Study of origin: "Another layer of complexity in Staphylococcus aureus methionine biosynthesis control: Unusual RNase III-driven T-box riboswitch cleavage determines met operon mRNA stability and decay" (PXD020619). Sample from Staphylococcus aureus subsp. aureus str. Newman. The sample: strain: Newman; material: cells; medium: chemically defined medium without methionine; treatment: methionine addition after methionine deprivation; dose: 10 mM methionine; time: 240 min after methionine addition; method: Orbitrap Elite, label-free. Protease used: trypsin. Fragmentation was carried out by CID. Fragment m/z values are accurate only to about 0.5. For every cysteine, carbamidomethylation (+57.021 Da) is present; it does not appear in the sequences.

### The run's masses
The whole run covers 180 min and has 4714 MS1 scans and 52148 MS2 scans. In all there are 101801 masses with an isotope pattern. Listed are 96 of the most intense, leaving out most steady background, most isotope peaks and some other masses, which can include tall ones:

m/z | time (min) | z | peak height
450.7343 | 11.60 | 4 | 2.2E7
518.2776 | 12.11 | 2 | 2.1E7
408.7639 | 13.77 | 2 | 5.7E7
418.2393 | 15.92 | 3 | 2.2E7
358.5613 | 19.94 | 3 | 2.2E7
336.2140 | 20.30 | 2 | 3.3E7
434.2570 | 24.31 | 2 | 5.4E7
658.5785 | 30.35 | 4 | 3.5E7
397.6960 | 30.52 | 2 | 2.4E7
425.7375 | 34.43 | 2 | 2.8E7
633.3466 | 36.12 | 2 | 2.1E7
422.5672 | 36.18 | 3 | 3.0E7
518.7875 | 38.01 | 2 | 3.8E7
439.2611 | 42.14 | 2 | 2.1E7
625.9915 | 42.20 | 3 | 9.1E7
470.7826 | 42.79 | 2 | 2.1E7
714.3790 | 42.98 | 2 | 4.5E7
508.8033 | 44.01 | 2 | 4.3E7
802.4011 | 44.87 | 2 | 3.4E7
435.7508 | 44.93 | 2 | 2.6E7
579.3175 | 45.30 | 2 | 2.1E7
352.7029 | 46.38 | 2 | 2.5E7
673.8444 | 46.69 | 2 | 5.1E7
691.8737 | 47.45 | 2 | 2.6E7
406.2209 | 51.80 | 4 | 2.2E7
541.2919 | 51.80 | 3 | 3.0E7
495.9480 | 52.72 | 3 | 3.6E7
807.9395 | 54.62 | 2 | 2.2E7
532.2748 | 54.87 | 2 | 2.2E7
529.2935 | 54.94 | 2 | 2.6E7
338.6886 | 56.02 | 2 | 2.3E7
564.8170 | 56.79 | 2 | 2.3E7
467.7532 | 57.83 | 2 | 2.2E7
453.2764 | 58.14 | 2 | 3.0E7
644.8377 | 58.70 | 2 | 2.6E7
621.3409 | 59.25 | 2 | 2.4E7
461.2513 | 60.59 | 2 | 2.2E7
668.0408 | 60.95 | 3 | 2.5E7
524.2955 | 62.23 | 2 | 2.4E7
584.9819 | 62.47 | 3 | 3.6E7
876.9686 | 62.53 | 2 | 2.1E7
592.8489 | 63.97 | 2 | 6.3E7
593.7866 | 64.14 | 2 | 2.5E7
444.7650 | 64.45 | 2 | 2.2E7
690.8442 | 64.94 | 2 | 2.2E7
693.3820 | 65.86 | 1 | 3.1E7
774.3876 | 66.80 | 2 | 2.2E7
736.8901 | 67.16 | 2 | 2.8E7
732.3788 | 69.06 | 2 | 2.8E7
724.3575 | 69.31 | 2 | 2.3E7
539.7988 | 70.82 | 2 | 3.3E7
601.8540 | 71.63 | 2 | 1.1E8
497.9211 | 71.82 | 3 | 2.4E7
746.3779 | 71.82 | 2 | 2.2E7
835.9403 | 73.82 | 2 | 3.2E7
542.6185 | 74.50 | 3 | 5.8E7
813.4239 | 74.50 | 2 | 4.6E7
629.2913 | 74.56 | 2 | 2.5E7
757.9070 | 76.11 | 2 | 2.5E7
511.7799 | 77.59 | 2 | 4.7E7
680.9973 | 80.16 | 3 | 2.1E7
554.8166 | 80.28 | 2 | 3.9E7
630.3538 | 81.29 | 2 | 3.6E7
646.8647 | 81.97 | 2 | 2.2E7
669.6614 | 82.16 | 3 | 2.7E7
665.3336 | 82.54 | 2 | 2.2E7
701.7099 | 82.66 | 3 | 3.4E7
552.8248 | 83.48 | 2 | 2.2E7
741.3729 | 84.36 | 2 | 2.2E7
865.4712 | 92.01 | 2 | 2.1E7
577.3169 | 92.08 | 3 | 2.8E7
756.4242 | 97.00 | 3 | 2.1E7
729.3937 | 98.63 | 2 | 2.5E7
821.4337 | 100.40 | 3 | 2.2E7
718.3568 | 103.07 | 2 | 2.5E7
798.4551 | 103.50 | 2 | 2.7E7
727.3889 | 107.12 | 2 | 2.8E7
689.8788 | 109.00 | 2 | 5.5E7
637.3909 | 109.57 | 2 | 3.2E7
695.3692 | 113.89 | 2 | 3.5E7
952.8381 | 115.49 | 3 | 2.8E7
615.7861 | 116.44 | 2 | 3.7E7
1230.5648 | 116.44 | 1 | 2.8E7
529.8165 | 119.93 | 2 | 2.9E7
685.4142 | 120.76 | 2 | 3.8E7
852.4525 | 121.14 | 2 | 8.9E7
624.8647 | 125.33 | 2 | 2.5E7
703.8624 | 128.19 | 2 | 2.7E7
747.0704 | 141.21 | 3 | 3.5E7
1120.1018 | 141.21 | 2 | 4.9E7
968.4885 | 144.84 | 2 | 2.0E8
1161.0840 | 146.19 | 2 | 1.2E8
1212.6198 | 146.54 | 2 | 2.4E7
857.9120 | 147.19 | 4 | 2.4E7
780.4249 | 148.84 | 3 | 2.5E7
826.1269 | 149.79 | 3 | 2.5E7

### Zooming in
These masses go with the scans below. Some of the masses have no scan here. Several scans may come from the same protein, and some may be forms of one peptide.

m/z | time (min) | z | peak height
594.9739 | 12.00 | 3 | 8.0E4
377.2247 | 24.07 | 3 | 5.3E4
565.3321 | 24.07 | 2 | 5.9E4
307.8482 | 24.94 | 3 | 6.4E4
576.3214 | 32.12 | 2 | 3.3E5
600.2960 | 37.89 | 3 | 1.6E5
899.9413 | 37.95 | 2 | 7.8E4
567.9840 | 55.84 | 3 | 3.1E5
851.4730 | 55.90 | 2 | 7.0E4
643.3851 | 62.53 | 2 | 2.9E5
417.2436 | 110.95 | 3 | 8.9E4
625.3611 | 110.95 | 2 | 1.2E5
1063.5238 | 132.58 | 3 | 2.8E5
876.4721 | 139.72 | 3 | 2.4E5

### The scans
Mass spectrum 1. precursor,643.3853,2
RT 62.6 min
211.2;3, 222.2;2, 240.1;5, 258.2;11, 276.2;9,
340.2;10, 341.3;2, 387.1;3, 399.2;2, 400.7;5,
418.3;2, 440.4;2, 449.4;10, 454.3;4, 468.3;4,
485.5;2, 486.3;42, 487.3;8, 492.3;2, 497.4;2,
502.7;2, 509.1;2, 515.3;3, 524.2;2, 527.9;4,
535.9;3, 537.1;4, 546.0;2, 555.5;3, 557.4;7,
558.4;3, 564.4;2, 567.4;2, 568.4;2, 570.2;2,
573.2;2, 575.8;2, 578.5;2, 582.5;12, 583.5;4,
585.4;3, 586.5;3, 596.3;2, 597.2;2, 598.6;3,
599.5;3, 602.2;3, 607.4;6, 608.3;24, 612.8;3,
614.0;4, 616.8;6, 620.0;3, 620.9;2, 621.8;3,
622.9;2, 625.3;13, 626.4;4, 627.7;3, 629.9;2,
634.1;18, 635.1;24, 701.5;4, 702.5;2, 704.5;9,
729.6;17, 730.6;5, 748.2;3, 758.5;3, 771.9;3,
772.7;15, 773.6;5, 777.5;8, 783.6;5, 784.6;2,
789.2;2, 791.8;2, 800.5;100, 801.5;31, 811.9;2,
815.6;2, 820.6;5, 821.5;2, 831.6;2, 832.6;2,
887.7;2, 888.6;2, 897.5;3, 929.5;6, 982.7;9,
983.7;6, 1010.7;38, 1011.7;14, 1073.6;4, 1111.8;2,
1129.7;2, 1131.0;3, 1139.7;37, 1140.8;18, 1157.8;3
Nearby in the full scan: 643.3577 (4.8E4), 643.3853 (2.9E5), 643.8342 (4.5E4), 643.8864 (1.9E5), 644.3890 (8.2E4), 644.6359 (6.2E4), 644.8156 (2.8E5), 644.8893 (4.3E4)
Possible peptides: {"RLLAQFAPIEK": "high, 99%"}
Source protein: ATP-dependent DNA helicase PcrA (pcrA, P64318)
Peak annotations: 258.2 [y2-18], 276.2 [y2], 449.4 [b8^2], 454.3 [b4], 486.3 [y4], 487.3 [y4 iso1], 557.4 [y5], 558.4 [y5 iso1], 564.4 [b5-18], 582.5 [b5], 583.5 [b5 iso1], 701.5 [a6], 704.5 [y6], 729.6 [b6], 730.6 [b6 iso1], 783.6 [b7-17], 784.6 [b7-17 iso1], 800.5 [b7], 801.5 [b7 iso1], 815.6 [y7-17], 832.6 [y7], 897.5 [b8], 982.7 [a9], 1010.7 [b9], 1011.7 [b9 iso1], 1129.7 [y10], 1139.7 [b10], 1140.8 [b10 iso1]

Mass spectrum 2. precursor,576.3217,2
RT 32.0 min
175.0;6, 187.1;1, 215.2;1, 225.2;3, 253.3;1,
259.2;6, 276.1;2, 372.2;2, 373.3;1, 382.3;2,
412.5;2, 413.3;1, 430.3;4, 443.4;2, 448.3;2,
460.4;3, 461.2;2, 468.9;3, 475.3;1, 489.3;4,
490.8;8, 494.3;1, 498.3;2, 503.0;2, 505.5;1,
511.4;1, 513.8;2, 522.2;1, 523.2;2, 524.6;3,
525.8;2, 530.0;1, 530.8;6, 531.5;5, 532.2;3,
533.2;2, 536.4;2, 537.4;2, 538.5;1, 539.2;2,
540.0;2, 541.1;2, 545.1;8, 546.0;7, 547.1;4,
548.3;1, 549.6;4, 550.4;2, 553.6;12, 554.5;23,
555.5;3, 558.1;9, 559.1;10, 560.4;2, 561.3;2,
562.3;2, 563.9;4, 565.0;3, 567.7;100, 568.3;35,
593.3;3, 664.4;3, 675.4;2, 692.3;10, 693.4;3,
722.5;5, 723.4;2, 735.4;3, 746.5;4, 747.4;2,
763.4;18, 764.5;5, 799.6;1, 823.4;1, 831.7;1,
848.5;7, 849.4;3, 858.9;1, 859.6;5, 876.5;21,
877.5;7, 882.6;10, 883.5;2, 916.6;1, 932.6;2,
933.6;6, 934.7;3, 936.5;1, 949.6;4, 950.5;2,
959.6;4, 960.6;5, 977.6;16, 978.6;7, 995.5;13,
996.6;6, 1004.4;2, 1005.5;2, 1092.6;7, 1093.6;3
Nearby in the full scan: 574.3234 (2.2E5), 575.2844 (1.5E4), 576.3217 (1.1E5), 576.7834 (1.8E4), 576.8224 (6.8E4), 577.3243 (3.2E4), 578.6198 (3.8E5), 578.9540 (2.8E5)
Possible peptides: {"RICYVAITR": "high, 99%"}
Source protein: ATP-dependent DNA helicase PcrA (pcrA, P64318)
Peak annotations: 175.0 [y1], 259.2 [y2-17], 276.1 [y2], 372.2 [y3-17], 430.3 [b3], 460.4 [y4], 559.1 [y5], 567.7 [p-18^2], 593.3 [b4], 692.3 [b5], 693.4 [b5 iso1], 722.5 [y6], 723.4 [y6 iso1], 746.5 [b6-17], 747.4 [b6-17 iso1], 763.4 [b6], 764.5 [b6 iso1], 859.6 [b7-17], 876.5 [b7], 877.5 [b7 iso1], 882.6 [y7], 883.5 [y7 iso1], 959.6 [b8-18], 960.6 [b8-17], 977.6 [b8], 995.5 [y8], 996.6 [y8 iso1]

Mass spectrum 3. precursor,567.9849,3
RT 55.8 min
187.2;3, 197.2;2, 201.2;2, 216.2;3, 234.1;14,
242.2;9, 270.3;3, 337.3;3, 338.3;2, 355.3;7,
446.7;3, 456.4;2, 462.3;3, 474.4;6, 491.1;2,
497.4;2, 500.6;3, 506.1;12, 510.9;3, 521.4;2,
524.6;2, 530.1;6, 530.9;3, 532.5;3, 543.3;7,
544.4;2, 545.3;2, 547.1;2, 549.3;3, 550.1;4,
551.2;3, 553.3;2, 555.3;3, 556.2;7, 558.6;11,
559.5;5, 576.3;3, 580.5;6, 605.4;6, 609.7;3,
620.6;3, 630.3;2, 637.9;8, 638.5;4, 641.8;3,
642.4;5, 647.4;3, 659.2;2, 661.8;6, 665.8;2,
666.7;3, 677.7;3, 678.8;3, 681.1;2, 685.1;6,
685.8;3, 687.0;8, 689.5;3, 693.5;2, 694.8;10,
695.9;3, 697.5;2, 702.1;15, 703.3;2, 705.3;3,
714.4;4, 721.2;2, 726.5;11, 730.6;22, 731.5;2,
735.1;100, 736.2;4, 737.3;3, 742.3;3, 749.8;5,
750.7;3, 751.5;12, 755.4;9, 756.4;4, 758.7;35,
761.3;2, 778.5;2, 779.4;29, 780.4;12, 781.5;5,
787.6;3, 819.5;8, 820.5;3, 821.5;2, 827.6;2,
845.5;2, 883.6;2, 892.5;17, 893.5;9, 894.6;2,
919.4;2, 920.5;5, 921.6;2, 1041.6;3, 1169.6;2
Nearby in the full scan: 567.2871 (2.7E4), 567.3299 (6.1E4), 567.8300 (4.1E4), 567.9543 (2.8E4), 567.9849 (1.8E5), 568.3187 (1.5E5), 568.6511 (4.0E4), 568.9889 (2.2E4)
Possible peptides: {"SVIKDVLKNENIDSK": "high, 99%"}
Source protein: ATP-dependent DNA helicase PcrA (pcrA, P64318)
Peak annotations: 187.2 [b2], 234.1 [y2], 462.3 [y4], 474.4 [y8^2], 506.1 [y13^3], 530.9 [y9^2], 543.3 [b5], 544.4 [b5 iso1], 576.3 [y5], 580.5 [y10^2], 637.9 [y11^2], 642.4 [b6], 702.1 [y12^2], 705.3 [y6], 735.1 [b13^2], 755.4 [b7], 756.4 [b7 iso1], 758.7 [y13^2], 819.5 [y7], 820.5 [y7 iso1], 883.6 [b8]

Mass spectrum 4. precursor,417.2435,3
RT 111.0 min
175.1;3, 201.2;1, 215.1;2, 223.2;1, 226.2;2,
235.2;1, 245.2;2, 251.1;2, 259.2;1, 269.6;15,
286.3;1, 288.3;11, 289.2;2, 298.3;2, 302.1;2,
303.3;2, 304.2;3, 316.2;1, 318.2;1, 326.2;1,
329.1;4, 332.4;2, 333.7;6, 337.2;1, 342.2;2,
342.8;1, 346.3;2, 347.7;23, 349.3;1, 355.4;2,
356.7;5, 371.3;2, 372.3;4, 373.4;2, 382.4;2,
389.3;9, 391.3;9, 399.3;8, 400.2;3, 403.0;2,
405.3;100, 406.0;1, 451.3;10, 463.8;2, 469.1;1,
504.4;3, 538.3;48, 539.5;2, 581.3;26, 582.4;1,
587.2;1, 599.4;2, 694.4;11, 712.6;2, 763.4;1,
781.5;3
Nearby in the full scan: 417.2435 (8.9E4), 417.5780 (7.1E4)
Possible peptides: {"EIKDLLSYLR": "high, 99%"}
Source protein: ATP-dependent DNA helicase PcrA (pcrA, P64318)
Peak annotations: 175.1 [y1], 269.6 [y4^2], 288.3 [y2], 347.7 [b6-18^2], 356.7 [b6^2], 391.3 [b7-18^2], 451.3 [y3], 504.4 [y8^2], 538.3 [y4], 539.5 [y4 iso1], 581.3 [b5-18], 582.4 [b5-18 iso1], 694.4 [b6-18], 781.5 [b7-18]

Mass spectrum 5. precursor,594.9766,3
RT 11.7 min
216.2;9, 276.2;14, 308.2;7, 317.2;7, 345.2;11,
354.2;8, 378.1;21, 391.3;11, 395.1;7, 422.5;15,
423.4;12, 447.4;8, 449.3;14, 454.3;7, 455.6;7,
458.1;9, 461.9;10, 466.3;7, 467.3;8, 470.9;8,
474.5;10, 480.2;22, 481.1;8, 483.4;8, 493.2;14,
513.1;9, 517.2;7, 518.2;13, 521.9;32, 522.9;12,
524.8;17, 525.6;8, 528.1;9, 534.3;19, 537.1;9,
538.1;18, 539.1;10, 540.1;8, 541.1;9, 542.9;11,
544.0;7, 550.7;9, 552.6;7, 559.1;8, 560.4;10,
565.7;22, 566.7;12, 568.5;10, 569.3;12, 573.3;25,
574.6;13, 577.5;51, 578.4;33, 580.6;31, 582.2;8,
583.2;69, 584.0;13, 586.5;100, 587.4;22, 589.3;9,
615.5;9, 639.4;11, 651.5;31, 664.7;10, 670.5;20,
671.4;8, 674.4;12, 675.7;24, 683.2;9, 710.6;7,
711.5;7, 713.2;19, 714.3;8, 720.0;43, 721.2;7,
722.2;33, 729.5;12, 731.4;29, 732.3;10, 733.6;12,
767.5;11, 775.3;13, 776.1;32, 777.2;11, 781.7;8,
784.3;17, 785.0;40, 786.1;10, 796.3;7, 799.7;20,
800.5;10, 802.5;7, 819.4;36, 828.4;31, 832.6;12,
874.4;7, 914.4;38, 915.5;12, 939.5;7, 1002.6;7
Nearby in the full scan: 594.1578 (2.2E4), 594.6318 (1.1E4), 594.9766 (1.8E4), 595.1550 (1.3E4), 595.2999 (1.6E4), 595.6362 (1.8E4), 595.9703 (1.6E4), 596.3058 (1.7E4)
Possible peptides: none found

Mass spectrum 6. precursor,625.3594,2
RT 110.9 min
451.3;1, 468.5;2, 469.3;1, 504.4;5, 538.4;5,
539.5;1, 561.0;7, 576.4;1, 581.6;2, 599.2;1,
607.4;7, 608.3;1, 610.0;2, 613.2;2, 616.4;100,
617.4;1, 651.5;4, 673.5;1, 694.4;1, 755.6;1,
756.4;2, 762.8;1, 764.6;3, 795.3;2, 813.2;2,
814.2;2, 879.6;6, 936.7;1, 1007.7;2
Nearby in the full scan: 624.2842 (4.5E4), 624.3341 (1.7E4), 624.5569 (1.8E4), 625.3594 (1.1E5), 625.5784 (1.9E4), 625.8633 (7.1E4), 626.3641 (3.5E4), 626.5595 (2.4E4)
Possible peptides: {"EIKDLLSYLR": "high, 99%"}
Source protein: ATP-dependent DNA helicase PcrA (pcrA, P64318)
Peak annotations: 504.4 [y8^2], 538.4 [y4], 539.5 [y4 iso1], 561.0 [y9^2], 616.4 [p-18^2], 651.5 [y5], 764.6 [y6], 879.6 [y7]

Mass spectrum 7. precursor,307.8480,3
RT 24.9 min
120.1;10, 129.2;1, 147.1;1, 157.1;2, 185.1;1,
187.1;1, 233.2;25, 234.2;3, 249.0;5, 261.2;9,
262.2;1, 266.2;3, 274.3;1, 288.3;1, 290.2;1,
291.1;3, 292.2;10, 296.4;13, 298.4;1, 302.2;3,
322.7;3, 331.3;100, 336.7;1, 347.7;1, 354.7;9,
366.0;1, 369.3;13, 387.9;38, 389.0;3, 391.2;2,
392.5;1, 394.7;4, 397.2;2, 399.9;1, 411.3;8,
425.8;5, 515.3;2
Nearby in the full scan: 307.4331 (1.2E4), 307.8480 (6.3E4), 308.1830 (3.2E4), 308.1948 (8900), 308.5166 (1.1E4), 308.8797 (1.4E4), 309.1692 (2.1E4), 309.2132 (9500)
Possible peptides: {"FINRPFK": "high, 98%"}
Source protein: Type VII secretion systems protein EssD (essD, A0A0H3KDT7)
Peak annotations: 120.1 [imm. F], 233.2 [a2], 261.2 [b2], 266.2 [b4^2], 302.2 [p-18^3], 331.3 [y5^2], 387.9 [y6^2], 391.2 [y3]

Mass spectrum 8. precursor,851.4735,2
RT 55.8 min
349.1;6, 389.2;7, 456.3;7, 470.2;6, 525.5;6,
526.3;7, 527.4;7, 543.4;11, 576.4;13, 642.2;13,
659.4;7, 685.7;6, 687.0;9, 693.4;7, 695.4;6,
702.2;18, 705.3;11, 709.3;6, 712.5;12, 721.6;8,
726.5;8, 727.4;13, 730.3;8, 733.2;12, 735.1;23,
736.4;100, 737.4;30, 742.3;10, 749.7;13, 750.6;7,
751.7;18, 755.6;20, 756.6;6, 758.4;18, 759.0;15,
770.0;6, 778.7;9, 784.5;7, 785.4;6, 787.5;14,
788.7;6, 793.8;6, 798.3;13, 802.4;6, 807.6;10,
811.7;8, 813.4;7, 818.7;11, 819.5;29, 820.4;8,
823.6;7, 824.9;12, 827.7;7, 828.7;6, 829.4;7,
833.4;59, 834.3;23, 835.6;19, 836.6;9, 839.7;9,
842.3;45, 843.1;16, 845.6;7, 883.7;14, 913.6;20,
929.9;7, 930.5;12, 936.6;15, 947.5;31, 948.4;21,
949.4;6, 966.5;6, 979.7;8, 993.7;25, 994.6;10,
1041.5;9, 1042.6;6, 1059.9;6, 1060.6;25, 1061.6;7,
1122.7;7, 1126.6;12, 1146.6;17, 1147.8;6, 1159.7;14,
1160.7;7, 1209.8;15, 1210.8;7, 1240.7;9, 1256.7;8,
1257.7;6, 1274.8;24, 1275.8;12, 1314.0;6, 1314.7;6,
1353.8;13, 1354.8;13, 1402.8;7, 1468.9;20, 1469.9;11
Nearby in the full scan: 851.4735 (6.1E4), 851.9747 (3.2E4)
Same neutral mass as scan 3, at another charge and at about the same time. Shared peaks include that scan's b5, b7, b8, b13^2, y5, y6, y7 and y12^2.
Possible peptides: {"SVIKDVLKNENIDSK": "high, 99%"}
Source protein: ATP-dependent DNA helicase PcrA (pcrA, P64318)
Peak annotations: 349.1 [y3], 525.5 [b5-18], 526.3 [b5-17], 543.4 [b5], 576.4 [y5], 702.2 [y12^2], 705.3 [y6], 735.1 [b13^2], 755.6 [b7], 756.6 [b7 iso1], 802.4 [y7-17], 819.5 [y7], 820.4 [y7 iso1], 842.3 [p-18^2], 883.7 [b8], 930.5 [y8-17], 947.5 [y8], 948.4 [y8 iso1], 979.7 [b9-18], 1060.6 [y9], 1061.6 [y9 iso1], 1126.6 [b10], 1159.7 [y10], 1160.7 [y10 iso1], 1240.7 [b11], 1256.7 [y11-18], 1274.8 [y11], 1275.8 [y11 iso1], 1353.8 [b12], 1354.8 [b12 iso1], 1402.8 [y12], 1468.9 [b13], 1469.9 [b13 iso1]

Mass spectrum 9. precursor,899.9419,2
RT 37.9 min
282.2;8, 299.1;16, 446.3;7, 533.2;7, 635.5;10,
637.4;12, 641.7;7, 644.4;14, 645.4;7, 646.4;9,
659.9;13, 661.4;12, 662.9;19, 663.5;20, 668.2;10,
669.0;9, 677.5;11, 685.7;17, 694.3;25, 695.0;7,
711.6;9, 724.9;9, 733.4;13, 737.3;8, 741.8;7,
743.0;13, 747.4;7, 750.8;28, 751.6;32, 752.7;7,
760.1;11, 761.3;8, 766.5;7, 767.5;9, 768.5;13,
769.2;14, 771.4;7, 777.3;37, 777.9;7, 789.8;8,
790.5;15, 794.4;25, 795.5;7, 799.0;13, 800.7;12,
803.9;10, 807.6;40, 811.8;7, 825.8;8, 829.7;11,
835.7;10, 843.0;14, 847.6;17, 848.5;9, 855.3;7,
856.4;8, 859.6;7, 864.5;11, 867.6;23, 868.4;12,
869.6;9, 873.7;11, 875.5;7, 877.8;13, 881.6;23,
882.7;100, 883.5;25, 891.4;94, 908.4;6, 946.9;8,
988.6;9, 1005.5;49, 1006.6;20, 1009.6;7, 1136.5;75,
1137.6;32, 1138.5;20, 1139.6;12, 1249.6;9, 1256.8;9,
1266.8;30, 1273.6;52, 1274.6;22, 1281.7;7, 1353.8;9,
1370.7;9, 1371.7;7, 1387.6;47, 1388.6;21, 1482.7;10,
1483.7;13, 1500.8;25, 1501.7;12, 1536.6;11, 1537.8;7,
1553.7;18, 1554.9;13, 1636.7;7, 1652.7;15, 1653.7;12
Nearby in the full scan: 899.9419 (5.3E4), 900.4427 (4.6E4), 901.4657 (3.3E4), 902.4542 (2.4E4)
Possible peptides: {"NALLNHMNTEQSEAVK": "high, 99%"}
Source protein: ATP-dependent DNA helicase PcrA (pcrA, P64318)
Peak annotations: 282.2 [b3-17], 299.1 [b3], 446.3 [y4], 533.2 [y5], 635.5 [a6], 637.4 [y11^2], 646.4 [b6-17], 661.4 [y6], 663.5 [b6], 677.5 [b12^2], 766.5 [a7], 777.3 [b14^2 or b7-17], 790.5 [y7], 794.4 [b7], 795.5 [b7 iso1], 807.6 [y14^2], 843.0 [y15^2], 908.4 [b8], 1005.5 [y9], 1006.6 [y9 iso1], 1009.6 [b9], 1136.5 [y10], 1137.6 [y10 iso1], 1249.6 [b11-17], 1273.6 [y11], 1274.6 [y11 iso1], 1387.6 [y12], 1388.6 [y12 iso1], 1482.7 [b13 or y13-18], 1483.7 [y13-17], 1500.8 [y13], 1501.7 [y13 iso1], 1553.7 [b14], 1554.9 [b14 iso1], 1652.7 [b15], 1653.7 [b15 iso1]

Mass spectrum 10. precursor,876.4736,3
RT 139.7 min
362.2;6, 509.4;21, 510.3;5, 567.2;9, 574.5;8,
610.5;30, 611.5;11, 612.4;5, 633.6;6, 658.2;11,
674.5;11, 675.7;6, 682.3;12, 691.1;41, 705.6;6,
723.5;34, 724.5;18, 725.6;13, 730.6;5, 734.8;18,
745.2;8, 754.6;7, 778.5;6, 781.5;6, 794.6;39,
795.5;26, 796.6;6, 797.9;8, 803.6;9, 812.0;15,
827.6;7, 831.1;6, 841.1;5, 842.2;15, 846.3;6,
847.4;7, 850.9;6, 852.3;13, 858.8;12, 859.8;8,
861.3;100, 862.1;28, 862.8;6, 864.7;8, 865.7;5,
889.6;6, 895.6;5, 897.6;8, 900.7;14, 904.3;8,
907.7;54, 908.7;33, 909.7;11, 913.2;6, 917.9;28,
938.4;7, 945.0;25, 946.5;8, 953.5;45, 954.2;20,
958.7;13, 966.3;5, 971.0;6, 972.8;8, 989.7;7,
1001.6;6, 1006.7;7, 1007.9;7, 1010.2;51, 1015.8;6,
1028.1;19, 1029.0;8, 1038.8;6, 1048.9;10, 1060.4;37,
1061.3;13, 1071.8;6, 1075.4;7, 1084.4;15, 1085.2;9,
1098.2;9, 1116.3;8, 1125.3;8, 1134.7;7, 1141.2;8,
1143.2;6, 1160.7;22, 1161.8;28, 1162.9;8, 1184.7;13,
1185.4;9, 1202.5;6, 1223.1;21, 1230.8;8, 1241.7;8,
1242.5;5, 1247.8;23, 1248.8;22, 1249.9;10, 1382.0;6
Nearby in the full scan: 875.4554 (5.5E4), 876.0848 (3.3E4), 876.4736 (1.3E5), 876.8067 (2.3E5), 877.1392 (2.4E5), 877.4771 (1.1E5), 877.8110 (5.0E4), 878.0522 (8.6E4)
Possible peptides: {"IAYLLDEKDVSPYNVLAITFTNK": "high, 99%"}
Source protein: ATP-dependent DNA helicase PcrA (pcrA, P64318)
Peak annotations: 509.4 [y4], 510.3 [y4 iso1], 574.5 [b5], 610.5 [y5], 611.5 [y5 iso1], 691.1 [y12^2], 705.6 [y6-18], 723.5 [y6], 724.5 [y6 iso1], 734.8 [y13^2], 754.6 [b13^2], 794.6 [y7], 795.5 [y7 iso1], 861.3 [b15^2], 889.6 [y8-18], 907.7 [y8], 908.7 [y8 iso1], 917.9 [b16^2], 989.7 [y9-17], 1006.7 [y9], 1060.4 [b19^2], 1084.4 [y19^2], 1160.7 [b10], 1230.8 [b11-17], 1247.8 [b11], 1248.8 [b11 iso1]

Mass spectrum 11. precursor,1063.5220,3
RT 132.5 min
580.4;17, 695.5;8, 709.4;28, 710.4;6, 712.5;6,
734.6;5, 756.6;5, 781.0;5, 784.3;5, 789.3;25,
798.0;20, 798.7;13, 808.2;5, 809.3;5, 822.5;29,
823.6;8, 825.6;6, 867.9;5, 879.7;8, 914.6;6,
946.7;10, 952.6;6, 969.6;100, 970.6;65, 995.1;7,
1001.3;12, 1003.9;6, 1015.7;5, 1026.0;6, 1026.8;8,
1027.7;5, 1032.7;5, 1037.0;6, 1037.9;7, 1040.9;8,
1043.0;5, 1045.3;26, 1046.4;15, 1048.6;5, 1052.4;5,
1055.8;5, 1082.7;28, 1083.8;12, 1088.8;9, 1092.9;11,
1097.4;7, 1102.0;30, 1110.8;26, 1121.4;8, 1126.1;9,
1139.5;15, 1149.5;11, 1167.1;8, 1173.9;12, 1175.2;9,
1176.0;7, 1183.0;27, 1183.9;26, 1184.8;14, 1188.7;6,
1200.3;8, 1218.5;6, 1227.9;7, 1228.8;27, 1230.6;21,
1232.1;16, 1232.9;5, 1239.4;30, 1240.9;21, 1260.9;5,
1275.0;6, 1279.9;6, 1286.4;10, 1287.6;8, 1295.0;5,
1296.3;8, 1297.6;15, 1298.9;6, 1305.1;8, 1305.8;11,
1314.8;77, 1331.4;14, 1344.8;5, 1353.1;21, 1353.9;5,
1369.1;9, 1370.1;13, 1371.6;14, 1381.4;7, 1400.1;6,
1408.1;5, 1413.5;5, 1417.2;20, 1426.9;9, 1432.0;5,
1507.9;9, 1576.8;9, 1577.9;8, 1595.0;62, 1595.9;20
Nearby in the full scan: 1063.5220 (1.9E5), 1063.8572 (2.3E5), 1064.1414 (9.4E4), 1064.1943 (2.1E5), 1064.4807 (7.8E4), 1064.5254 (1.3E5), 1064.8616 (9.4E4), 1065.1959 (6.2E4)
Possible peptides: {"GADIQNILSFEKDYPEANTIFLEQNYR": "high, 99%"}
Source protein: ATP-dependent DNA helicase PcrA (pcrA, P64318)
Peak annotations: 580.4 [y4], 695.5 [b7-17], 709.4 [y5], 710.4 [y5 iso1], 712.5 [b7], 798.0 [y13^2 or b14^2], 822.5 [y6], 823.6 [y6 iso1], 825.6 [b8], 879.7 [y14^2], 946.7 [b17^2], 952.6 [y7-17], 969.6 [y7], 970.6 [y7 iso1], 1001.3 [y16^2], 1082.7 [y8], 1083.8 [y8 iso1], 1110.8 [b20^2], 1139.5 [y18^2], 1175.2 [b21-18^2], 1183.0 [y19^2], 1188.7 [b11], 1239.4 [y20^2], 1240.9 [b22^2], 1353.1 [y22^2], 1507.9 [b26^2], 1595.0 [y13 or b14]

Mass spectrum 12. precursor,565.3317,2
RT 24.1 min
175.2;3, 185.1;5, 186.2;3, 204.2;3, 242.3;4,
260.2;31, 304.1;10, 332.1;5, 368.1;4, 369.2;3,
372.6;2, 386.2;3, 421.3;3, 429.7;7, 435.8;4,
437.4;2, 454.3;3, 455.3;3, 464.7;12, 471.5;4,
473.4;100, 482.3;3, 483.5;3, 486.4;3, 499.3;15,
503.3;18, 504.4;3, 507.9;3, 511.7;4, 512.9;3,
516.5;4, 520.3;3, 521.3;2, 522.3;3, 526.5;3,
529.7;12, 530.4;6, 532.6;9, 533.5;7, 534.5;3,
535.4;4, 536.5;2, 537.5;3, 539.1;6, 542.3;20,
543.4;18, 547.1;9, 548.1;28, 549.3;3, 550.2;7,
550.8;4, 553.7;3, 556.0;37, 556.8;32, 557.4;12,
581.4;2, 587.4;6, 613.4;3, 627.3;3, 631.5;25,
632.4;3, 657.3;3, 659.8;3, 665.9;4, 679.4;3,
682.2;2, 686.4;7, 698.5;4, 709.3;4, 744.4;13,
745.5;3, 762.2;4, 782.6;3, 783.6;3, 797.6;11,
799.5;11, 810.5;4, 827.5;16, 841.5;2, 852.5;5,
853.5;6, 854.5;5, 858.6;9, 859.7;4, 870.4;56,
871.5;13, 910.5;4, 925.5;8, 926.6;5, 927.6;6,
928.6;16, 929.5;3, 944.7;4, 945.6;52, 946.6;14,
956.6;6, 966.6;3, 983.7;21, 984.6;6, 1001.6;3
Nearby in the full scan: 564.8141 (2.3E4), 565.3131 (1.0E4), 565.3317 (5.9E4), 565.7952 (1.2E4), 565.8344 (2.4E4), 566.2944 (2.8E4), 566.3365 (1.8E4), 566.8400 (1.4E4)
Possible peptides: {"AISNLKNELK": "high, 99%"}
Source protein: ATP-dependent DNA helicase PcrA (pcrA, P64318)
Peak annotations: 185.1 [b2], 260.2 [y2], 368.1 [b4-18], 386.2 [b4], 473.4 [y8^2], 482.3 [b5-17], 499.3 [b5], 503.3 [y4], 504.4 [y4 iso1], 556.0 [p-18^2], 613.4 [y5-18], 631.5 [y5], 632.4 [y5 iso1], 744.4 [y6], 745.5 [y6 iso1], 841.5 [y7-17], 852.5 [b8-18], 853.5 [b8-17], 858.6 [y7], 859.7 [y7 iso1], 870.4 [b8], 871.5 [b8 iso1], 927.6 [y8-18], 928.6 [y8-17], 929.5 [y8-17 iso1], 945.6 [y8], 946.6 [y8 iso1], 966.6 [b9-17], 983.7 [b9], 984.6 [b9 iso1]

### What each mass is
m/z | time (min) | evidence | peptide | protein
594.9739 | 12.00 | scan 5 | unknown | -
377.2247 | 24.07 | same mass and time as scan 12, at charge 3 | AISNLKNELK | pcrA
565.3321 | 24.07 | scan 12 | AISNLKNELK | pcrA
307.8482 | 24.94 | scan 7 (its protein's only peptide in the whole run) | FINRPFK | essD (rests on one peptide)
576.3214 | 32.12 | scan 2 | RICYVAITR | pcrA
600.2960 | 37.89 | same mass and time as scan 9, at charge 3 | NALLNHMNTEQSEAVK | pcrA
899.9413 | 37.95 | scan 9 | NALLNHMNTEQSEAVK | pcrA
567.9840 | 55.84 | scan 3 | SVIKDVLKNENIDSK | pcrA
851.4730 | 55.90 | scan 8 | SVIKDVLKNENIDSK | pcrA
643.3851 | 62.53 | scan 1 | RLLAQFAPIEK | pcrA
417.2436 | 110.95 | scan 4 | EIKDLLSYLR | pcrA
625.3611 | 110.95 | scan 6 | EIKDLLSYLR | pcrA
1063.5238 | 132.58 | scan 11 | GADIQNILSFEKDYPEANTIFLEQNYR | pcrA
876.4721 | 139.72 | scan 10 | IAYLLDEKDVSPYNVLAITFTNK | pcrA

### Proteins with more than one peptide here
- Scans 1, 2, 3, 4, 6, 8, 9, 10, 11 and 12: 8 peptides of ATP-dependent DNA helicase PcrA (pcrA, P64318). These scans cover residues 2-17, 41-63, 119-133, 143-152, 257-283, 386-395, 595-603 and 717-727 of its 730 residues.